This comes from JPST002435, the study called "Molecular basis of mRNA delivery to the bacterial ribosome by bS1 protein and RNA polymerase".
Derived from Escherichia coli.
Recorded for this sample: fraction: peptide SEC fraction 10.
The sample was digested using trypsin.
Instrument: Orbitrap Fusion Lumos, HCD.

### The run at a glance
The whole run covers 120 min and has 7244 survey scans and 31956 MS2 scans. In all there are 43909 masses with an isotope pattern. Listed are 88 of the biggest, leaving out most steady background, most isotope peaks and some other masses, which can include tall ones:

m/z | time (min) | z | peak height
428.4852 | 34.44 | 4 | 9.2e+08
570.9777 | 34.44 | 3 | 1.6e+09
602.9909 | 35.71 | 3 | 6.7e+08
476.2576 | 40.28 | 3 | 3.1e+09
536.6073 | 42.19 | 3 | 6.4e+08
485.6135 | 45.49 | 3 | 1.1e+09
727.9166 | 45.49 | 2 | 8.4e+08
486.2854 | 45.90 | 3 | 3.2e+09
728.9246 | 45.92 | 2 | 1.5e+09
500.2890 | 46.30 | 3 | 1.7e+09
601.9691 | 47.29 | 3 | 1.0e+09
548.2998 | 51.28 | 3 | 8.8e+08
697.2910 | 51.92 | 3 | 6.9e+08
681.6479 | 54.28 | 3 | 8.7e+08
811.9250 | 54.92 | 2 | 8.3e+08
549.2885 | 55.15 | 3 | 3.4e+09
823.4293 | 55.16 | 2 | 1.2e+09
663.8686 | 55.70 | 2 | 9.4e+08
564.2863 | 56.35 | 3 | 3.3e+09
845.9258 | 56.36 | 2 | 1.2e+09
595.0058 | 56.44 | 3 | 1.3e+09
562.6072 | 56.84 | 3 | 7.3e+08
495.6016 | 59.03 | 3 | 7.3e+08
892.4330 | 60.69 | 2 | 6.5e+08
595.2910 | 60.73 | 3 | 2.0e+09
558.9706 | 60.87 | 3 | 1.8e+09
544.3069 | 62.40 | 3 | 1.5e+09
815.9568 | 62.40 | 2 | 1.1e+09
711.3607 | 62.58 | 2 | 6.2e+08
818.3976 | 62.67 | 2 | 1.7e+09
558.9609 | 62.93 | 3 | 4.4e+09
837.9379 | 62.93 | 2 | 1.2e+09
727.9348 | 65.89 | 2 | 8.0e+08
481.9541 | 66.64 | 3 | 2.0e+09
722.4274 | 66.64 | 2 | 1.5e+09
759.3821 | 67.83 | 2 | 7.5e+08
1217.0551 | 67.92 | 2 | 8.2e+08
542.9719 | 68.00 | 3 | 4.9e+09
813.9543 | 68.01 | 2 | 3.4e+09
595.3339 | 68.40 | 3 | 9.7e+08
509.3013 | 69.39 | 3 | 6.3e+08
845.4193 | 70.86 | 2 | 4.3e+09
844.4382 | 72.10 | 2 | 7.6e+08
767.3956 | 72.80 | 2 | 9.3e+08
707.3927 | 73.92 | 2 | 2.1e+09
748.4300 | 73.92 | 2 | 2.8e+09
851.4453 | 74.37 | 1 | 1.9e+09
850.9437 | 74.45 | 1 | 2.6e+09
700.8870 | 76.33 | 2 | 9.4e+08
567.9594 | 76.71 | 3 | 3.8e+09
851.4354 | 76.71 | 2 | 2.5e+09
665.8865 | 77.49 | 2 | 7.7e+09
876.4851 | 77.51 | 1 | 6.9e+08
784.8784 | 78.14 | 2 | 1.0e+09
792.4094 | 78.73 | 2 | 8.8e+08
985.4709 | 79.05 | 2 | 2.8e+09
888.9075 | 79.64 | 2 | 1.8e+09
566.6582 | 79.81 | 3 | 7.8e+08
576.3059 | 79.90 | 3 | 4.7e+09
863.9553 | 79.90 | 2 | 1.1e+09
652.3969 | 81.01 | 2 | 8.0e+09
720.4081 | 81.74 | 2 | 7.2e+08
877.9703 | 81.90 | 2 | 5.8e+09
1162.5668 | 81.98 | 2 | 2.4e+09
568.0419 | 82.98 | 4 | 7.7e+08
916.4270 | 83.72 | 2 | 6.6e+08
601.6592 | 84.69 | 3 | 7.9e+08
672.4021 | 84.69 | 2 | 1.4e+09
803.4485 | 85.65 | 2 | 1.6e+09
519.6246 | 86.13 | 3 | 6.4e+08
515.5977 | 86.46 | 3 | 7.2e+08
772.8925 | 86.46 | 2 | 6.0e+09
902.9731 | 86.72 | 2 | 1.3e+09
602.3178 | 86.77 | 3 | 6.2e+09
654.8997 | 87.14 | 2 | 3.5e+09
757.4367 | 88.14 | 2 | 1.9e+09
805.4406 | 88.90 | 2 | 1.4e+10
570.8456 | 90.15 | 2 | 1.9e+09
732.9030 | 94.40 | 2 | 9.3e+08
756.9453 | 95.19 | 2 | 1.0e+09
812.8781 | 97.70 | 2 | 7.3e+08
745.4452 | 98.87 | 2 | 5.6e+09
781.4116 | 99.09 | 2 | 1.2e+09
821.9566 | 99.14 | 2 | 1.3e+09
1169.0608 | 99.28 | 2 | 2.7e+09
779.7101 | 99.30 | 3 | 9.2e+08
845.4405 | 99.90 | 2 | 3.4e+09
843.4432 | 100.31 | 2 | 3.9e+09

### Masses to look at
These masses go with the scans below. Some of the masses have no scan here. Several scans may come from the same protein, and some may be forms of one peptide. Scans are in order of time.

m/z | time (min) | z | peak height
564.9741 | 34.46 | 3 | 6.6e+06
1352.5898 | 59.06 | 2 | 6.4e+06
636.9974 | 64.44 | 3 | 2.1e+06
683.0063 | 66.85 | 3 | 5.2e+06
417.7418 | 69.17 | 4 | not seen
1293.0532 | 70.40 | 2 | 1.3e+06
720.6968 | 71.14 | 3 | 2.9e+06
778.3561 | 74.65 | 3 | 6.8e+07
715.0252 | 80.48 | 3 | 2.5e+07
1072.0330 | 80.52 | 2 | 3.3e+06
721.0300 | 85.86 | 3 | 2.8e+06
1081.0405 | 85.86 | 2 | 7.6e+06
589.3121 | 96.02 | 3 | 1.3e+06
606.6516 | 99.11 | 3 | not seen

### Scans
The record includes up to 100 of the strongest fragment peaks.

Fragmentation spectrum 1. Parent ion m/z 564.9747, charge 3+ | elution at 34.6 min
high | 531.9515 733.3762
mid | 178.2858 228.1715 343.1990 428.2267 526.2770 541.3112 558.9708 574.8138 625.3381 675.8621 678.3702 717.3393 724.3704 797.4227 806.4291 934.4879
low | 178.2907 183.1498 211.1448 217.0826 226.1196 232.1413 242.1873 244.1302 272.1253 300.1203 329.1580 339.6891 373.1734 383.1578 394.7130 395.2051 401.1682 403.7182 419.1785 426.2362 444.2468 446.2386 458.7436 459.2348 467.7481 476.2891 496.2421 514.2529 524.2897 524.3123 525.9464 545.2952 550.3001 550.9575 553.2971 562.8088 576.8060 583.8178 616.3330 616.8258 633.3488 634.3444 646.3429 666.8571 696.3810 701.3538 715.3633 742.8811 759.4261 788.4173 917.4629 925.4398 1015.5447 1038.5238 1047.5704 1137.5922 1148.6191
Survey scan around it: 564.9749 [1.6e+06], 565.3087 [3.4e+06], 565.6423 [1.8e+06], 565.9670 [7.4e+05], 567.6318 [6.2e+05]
Annotation:
458.74	y7-H2O++
459.23	y7-NH3++
467.75	y7++
524.29	y8++
574.81	y9++
696.38	y11-NH3++
917.46	y7-NH3
934.49	y7
1047.57	y8
1148.62	y9
Leading candidate: GQVLFTIDQPRYQK
Confidence in the match: 30%
From: p-hydroxybenzoic acid efflux pump subunit AaeA (aaeA, Q8X9E5), if the peptide is right

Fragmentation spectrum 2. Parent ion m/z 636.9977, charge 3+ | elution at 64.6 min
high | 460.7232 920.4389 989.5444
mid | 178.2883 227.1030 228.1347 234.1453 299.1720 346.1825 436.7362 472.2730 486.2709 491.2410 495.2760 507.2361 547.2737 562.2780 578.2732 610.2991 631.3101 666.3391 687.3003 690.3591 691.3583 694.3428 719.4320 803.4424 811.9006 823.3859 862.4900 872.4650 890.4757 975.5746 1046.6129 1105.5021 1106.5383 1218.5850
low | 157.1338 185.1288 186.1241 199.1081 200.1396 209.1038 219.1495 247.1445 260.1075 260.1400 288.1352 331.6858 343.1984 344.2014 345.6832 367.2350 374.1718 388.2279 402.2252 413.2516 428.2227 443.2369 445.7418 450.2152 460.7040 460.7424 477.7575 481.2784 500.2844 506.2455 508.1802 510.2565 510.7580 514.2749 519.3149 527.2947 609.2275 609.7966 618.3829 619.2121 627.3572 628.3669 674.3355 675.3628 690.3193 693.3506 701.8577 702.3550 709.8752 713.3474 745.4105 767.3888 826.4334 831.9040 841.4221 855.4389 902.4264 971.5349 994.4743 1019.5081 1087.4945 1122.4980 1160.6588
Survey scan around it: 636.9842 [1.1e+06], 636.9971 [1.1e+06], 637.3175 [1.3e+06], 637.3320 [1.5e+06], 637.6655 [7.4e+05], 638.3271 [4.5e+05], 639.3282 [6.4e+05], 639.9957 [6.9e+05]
Annotation:
186.12	b2
199.11	PT internal
227.10	PE internal
228.13	GAV internal
234.15	y2
345.68	b7++
374.17	PEF internal
402.23	b8++
413.25	b5
436.74	b9-H2O++
445.74	b9++
460.72	y8++
486.27	b10-H2O++
495.28	b10++
510.26	y9++
510.76	y9++ 13C
527.29	b6
547.27	y5
687.30	PEFPTD internal
690.36	b7
694.34	y6
803.44	b8
823.39	y7
872.47	b9-H2O
890.48	b9
902.43	y8-H2O
920.44	y8
971.53	b10-H2O
989.54	b10
1019.51	y9
1106.54	y10
Leading candidate: GKGAVNYLSVPEFPTDSK
Confidence in the match: 99%
From: Hydrogenase-2 large chain (hybC, P0ACE1)

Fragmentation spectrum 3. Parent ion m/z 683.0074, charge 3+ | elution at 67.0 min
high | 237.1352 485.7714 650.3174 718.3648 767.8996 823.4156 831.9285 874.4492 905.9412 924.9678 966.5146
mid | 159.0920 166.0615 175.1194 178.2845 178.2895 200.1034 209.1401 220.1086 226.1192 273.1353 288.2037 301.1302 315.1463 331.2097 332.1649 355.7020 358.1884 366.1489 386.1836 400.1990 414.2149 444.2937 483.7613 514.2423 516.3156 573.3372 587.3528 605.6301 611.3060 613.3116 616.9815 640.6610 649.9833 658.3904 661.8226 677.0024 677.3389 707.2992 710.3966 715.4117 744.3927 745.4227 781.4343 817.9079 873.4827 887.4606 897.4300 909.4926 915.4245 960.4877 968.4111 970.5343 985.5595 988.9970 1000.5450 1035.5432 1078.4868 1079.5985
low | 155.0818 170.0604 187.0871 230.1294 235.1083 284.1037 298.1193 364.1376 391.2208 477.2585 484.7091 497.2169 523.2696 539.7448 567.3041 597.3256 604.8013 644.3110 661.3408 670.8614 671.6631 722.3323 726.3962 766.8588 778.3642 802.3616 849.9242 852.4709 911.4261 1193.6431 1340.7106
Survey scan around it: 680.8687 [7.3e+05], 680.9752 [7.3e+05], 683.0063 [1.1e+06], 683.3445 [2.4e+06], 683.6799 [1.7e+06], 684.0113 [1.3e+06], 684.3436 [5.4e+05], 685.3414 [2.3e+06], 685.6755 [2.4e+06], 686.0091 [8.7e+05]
Annotation:
175.12	y1
200.10	GAA internal
209.14	a2
237.14	b2
331.21	y3
355.70	y6++
391.22	y7++
400.20	b3
444.29	y4
483.76	y10++
484.71	b7++
573.34	y5
597.33	y12++
649.98	y17+++
650.32	y17+++ 13C
670.86	y13++
677.00	p-H2O+++
677.34	p-H2O+++ 13C
707.30	b5
710.40	y6
744.39	y14++
781.43	y7
802.36	b14++
852.47	y8
897.43	y16-NH3++
905.94	y16++
909.49	y9
966.51	y10
968.41	b7
1079.60	y11
1193.64	y12
1340.71	y13
Leading candidate: VHYC(cam)FFNLGGAAHEIGVR
Confidence in the match: 99%
From: tRNA sulfurtransferase (thiI, Q8XE74)
Probably co-isolated: NWIDKEEYPQSAAIDLR (3+, m/z 683.34): y2 288.20, b2 301.13, b3 414.21, y4 516.32, y5 587.35, y6 658.39, y7 745.42, y8 873.48, b7 915.42, y9 970.53, b8 1078.49

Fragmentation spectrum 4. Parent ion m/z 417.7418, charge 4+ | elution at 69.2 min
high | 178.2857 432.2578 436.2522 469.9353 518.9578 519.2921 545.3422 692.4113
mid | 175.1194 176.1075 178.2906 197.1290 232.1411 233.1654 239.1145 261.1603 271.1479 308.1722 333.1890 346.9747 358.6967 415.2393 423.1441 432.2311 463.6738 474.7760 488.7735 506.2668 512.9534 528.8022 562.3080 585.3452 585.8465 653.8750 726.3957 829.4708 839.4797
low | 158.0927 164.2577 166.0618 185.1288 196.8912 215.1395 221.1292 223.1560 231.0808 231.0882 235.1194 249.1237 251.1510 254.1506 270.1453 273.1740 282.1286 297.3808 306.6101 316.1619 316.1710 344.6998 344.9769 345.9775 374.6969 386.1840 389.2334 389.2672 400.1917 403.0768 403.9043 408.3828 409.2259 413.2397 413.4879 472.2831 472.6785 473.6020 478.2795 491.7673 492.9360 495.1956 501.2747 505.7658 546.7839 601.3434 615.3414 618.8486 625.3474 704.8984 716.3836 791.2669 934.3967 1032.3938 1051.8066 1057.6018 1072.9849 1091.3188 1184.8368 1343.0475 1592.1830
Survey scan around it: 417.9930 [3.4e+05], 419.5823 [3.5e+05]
Annotation:
158.09	y1-NH3
175.12	y1
221.13	FT-CO internal
223.16	HI-CO internal
232.14	y2
233.17	a2
239.11	TH internal
249.12	FT internal
251.15	HI internal
261.16	b2
273.17	y5++
316.16	y3-NH3
333.19	y3
386.18	FTH internal
413.24	p-H2O++++
413.49	p-NH3++++
415.24	y7++
432.26	y4
436.25	y11+++
469.94	y12+++
478.28	HINL internal
488.77	b8++
518.96	y13+++
519.29	y13+++ 13C
528.80	y9++
545.34	y5
562.31	b9++
585.35	y10++
585.85	y10++ 13C
618.85	b10++
653.88	y11++
692.41	y6
726.40	b6
829.47	y7
839.48	b7
Leading candidate: LFTHINLHFIVTGR
Confidence in the match: 99%
From: Protein YhfA (yhfA, P0ADX3)

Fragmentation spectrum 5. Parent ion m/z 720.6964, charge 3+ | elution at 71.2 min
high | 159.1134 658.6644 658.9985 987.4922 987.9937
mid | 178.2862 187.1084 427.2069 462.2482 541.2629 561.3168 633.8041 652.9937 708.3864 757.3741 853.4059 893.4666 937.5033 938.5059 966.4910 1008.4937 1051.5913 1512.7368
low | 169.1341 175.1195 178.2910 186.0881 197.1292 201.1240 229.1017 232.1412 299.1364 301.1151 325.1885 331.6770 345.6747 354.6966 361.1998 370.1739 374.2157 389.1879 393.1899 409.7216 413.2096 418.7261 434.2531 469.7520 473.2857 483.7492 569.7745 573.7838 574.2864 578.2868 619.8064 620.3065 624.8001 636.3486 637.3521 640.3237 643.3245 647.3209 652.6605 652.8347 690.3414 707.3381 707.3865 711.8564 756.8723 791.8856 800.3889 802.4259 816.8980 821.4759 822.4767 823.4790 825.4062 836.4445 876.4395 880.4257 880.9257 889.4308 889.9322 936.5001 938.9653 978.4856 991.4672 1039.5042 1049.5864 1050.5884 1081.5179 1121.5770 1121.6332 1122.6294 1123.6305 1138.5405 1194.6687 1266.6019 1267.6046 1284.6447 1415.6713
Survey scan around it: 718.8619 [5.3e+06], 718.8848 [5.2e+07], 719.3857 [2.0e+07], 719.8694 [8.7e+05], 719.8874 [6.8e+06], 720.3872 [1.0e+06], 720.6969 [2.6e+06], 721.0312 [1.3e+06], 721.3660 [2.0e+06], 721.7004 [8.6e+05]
Annotation:
159.11	a2
175.12	y1
187.11	b2
301.12	DGQ internal
325.19	PVQ internal
354.70	y5++
361.20	y2
409.72	y6-H2O++
418.73	y6++
462.25	y3
561.32	y4
658.66	y16+++
659.00	y16+++ 13C
690.34	PVQHPM internal
708.39	y5
756.87	y12++
757.37	y12++ 13C
800.39	b14++
825.41	y13++
836.44	y6
876.44	b8
880.43	y14-H2O++
880.93	y14-NH3++
889.43	y14++
889.93	y14++ 13C
893.47	y7
938.97	y15++
978.49	y16-H2O++
987.49	y16++
987.99	y16++ 13C
991.47	y8-NH3
1008.49	y8
1039.50	b9
1121.58	y9
1284.64	y10
1415.67	y11
1512.74	y12
Leading candidate: SVPVQHPMYIDGQFVTWR
Confidence in the match: 99%
From: Lactaldehyde dehydrogenase (aldA, P25553)

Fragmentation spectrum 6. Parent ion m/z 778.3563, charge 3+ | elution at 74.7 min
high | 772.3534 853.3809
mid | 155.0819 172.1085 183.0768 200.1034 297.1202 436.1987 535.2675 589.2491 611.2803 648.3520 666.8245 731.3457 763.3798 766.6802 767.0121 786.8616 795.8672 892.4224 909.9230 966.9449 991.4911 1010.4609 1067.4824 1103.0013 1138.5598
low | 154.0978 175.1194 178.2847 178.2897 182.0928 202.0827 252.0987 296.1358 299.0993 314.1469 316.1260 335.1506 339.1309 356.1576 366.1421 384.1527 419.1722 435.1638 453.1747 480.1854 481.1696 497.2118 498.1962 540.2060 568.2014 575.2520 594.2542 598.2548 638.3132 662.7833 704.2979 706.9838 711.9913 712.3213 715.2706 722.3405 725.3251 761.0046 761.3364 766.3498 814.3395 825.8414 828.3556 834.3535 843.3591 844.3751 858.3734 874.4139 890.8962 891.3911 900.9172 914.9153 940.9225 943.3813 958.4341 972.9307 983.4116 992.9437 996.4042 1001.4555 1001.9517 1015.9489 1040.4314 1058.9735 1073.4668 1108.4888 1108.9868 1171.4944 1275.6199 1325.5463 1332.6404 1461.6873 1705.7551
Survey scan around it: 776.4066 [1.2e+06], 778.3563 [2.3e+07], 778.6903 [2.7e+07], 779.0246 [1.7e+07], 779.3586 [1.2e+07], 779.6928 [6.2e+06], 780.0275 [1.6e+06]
Annotation: no ion series assigned
Leading candidate: unidentified

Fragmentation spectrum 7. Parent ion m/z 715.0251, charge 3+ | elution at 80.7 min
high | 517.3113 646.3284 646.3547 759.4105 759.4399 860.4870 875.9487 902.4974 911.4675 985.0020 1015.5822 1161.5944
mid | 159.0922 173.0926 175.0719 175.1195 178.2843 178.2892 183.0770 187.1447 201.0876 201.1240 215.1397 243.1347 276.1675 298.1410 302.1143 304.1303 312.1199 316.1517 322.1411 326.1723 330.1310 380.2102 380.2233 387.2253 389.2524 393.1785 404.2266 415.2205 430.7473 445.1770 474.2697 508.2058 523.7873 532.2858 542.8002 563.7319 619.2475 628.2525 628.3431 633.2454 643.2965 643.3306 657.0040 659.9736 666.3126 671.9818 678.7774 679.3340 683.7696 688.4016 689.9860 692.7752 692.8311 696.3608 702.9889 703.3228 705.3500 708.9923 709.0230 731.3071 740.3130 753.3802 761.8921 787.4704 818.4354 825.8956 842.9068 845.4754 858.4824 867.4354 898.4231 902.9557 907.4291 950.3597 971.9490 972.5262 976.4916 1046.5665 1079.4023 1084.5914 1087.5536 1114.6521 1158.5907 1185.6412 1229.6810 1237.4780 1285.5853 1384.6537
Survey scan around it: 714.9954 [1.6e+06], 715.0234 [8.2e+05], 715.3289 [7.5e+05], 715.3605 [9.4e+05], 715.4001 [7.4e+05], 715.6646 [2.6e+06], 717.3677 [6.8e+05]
Annotation:
175.07	b2
175.12	y1
276.17	y2
304.13	b3-H2O
322.14	b3
380.21	y6++
393.18	b4
404.23	y3
508.21	b5
532.29	y4
643.30	b12++
646.33	y5
657.00	y17+++
692.83	b13++
705.35	y12++
709.02	p-H2O+++
753.38	y13-NH3++
759.41	y6
761.89	y13++
818.44	y14++
858.48	y7
867.44	y15-NH3++
875.95	y15++
902.96	y16-NH3++
911.47	y16++
972.53	y8
976.49	y17-NH3++
985.00	y17++
1087.55	y9
1158.59	y10
1285.59	b12
1384.65	b13
Leading candidate: SSFADILNHADNVINQQTR
Confidence in the match: 99%
From: Soluble pyridine nucleotide transhydrogenase (sthA, Q8X727)

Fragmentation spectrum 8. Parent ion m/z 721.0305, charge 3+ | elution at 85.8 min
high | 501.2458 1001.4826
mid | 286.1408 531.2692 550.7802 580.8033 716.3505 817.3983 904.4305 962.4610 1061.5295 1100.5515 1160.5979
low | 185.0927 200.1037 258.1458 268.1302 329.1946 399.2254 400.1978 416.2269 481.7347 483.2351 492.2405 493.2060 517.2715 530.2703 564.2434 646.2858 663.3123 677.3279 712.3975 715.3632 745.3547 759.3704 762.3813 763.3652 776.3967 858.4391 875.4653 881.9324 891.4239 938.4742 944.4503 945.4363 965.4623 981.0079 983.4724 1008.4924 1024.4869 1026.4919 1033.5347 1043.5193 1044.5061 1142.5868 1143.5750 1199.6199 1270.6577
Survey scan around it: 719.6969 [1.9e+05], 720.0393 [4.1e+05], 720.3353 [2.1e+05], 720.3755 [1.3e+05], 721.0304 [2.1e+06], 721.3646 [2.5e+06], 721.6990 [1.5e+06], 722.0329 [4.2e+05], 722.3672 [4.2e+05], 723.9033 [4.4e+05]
Annotation:
185.09	PS internal
200.10	y4-NH3++
258.15	a3
268.13	b3-H2O
286.14	b3
329.19	y3
399.23	b4
400.20	y7-H2O++
416.23	y4
492.24	y9-H2O++
493.21	SNYQ internal
501.25	y9++
530.27	y5
550.78	y10++
716.35	y6
745.35	b7-H2O
763.37	b7
817.40	y7
881.93	y16++
891.42	b8
904.43	y8
938.47	y17++
944.45	b9-H2O
945.44	b9-NH3
962.46	b9
983.47	y9-H2O
1001.48	y9
1033.53	a10
1043.52	b10-H2O
1044.51	b10-NH3
1061.53	b10
1100.55	y10
1142.59	b11-H2O
1143.58	b11-NH3
1160.60	b11
1199.62	y11
1270.66	y12
Leading candidate: DGIISNYQAVVPSTWNSGPR
Confidence in the match: 99%
From: Hydrogenase-2 large chain (hybC, P0ACE1)

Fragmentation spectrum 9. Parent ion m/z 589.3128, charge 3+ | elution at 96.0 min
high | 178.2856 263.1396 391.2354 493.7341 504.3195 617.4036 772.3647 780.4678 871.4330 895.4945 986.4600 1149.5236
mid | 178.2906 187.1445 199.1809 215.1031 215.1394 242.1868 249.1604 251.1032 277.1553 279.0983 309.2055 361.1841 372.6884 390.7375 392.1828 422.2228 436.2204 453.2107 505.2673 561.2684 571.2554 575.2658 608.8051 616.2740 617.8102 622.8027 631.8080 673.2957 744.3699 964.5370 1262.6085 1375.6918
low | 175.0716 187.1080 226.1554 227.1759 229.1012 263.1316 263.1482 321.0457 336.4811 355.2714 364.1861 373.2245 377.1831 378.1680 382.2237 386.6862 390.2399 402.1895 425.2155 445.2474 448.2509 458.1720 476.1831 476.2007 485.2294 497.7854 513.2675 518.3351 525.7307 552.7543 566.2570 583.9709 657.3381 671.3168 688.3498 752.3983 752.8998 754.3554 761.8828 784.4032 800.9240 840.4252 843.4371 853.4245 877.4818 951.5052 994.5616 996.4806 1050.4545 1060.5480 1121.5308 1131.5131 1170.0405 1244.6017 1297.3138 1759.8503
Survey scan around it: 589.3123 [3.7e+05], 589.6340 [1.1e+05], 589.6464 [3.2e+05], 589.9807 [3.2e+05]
Annotation:
175.07	a2
187.11	VD-CO internal
199.18	LI-CO internal
215.10	VD internal
226.16	KP internal
227.18	LI internal
242.19	IK internal
249.16	YL-CO internal
251.10	DY-CO internal
263.14	y2
277.16	YL internal
279.10	DY internal
309.21	y5++
355.27	LIK internal
373.22	y3-H2O
378.17	VDY internal
382.22	y6-NH3++
386.69	b7++
390.24	YLI internal
390.74	y6++
391.24	y3
392.18	DYL internal
425.22	a4
436.22	b8++
448.25	y7++
453.21	b4
493.73	b9++
497.79	y8++
504.32	y4
505.27	DYLI internal
518.34	YLIK internal
566.26	b10-H2O++
575.27	b10++
616.27	b5
617.40	y5
622.80	b11-H2O++
631.81	b11++
673.30	b6
688.35	b12++
744.37	a7
752.40	b13++
752.90	b13++ 13C
754.36	b7-H2O
772.36	b7
780.47	y6
800.92	b14++
843.44	a8
853.42	b8-H2O
871.43	b8
877.48	y7-H2O
895.49	y7
986.46	b9
994.56	y8
1121.53	a10
1131.51	b10-H2O
1149.52	b10
1244.60	b11-H2O
1262.61	b11
1375.69	b12
Leading candidate: DSLHYGVVDYLIKPF
Confidence in the match: 99%
From: Transcriptional regulatory protein DcuR (dcuR, P0AD02)

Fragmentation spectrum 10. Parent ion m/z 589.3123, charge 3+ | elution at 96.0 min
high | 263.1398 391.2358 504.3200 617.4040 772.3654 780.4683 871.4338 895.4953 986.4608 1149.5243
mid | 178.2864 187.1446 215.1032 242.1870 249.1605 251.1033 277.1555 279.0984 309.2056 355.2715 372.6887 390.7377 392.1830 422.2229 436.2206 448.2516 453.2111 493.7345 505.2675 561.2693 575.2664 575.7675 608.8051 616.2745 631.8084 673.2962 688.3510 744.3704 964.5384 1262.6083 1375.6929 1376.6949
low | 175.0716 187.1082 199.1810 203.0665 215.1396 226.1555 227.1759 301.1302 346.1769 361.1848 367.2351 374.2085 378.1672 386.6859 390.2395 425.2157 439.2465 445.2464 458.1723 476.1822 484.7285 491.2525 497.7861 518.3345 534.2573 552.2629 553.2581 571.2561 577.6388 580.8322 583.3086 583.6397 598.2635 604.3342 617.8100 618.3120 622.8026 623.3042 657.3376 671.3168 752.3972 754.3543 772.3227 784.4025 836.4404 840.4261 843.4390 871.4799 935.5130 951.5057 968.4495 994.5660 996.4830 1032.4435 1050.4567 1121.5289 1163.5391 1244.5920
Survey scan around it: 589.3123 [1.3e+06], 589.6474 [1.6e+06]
The same precursor as scan 9 and at about the same time. Shared peaks include that scan's y5, y5++, y6, y6++, y7, y7++, y8 and y8++.
Annotation:
175.07	a2
187.11	VD-CO internal
199.18	LI-CO internal
203.07	b2
215.10	VD internal
226.16	KP internal
227.18	LI internal
242.19	IK internal
249.16	YL-CO internal
251.10	DY-CO internal
263.14	y2
277.16	YL internal
279.10	DY internal
301.13	HY internal
309.21	y5++
355.27	LIK internal
374.21	y3-NH3
378.17	VDY internal
386.69	b7++
390.24	YLI internal
390.74	y6++
391.24	y3
392.18	DYL internal
425.22	a4
436.22	b8++
439.25	y7-H2O++
448.25	y7++
453.21	b4
484.73	b9-H2O++
491.25	VDYL internal
493.73	b9++
497.79	y8++
504.32	y4
505.27	DYLI internal
518.33	YLIK internal
575.27	b10++
575.77	b10++ 13C
583.31	p-H2O+++
583.64	p-NH3+++
598.26	b5-H2O
616.27	b5
617.40	y5
622.80	b11-H2O++
623.30	b11-H2O++ 13C
631.81	b11++
673.30	b6
688.35	b12++
744.37	a7
752.40	b13++
754.35	b7-H2O
772.37	b7
780.47	y6
843.44	a8
871.43	b8
895.50	y7
968.45	b9-H2O
986.46	b9
994.57	y8
1121.53	a10
1149.52	b10
1244.59	b11-H2O
1262.61	b11
1375.69	b12
1376.69	b12 13C
Leading candidate: DSLHYGVVDYLIKPF
Confidence in the match: 99%
From: Transcriptional regulatory protein DcuR (dcuR, P0AD02)

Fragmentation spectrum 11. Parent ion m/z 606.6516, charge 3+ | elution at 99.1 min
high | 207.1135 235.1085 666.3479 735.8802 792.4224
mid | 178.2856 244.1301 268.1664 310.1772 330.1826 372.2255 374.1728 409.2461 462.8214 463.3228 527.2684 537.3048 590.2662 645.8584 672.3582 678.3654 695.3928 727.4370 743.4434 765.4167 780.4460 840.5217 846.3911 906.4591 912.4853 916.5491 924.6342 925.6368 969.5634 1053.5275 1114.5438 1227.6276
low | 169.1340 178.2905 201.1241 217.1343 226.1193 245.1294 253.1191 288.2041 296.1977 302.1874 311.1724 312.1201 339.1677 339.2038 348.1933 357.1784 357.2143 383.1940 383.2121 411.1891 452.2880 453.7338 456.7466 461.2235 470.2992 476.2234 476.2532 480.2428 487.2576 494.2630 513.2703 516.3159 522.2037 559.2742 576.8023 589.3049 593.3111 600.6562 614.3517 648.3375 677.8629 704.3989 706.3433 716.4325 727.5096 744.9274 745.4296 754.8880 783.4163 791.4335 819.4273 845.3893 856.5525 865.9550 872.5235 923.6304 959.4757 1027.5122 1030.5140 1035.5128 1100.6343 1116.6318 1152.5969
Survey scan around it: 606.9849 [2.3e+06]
Annotation:
201.12	LS internal
207.11	a2
235.11	b2
244.13	DK internal
310.18	y2
330.18	b3-H2O
339.17	VEQ-H2O internal
348.19	b3
357.18	VEQ internal
357.21	IDK internal
383.21	y6++
409.25	y3
453.73	b8++
456.75	y7++
470.30	IDKL internal
527.27	b9++
537.30	y4
576.80	b10++
648.34	y5-H2O
666.35	y5
678.37	y11++
704.40	b6
735.88	y12++
754.89	b13++
765.42	y6
783.42	y13-H2O++
791.43	b7
792.42	y13++
865.96	y14++
906.46	b8
912.49	y7
1027.51	y8
1035.51	b9-H2O
1053.53	b9
1114.54	y9
1152.60	b10
1227.63	y10
Leading candidate: SFIDKLSDFVEQVYK
Confidence in the match: 99%
From: Hydrogenase-2 large chain (hybC, P0ACE1)

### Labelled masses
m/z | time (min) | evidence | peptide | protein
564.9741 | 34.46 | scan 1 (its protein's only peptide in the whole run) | GQVLFTIDQPRYQK (only a guess) | aaeA, if the peptide is right (rests on one peptide)
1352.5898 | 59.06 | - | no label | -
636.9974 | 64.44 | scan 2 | GKGAVNYLSVPEFPTDSK | hybC
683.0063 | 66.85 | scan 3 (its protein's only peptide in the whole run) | VHYC(cam)FFNLGGAAHEIGVR | thiI (rests on one peptide)
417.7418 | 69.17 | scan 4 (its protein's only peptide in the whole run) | LFTHINLHFIVTGR | yhfA (rests on one peptide)
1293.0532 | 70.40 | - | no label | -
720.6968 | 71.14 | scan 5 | SVPVQHPMYIDGQFVTWR | aldA
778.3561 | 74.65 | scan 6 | no label | -
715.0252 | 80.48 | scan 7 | SSFADILNHADNVINQQTR | sthA
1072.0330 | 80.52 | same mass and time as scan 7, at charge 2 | SSFADILNHADNVINQQTR | sthA
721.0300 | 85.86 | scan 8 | DGIISNYQAVVPSTWNSGPR | hybC
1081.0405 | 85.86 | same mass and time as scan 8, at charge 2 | DGIISNYQAVVPSTWNSGPR | hybC
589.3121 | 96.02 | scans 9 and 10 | DSLHYGVVDYLIKPF | dcuR
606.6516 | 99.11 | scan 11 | SFIDKLSDFVEQVYK | hybC

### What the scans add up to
- Scans 2, 8 and 11: 3 peptides of Hydrogenase-2 large chain (hybC, P0ACE1). These scans cover residues 245-259, 276-293 and 490-509 of its 567 residues.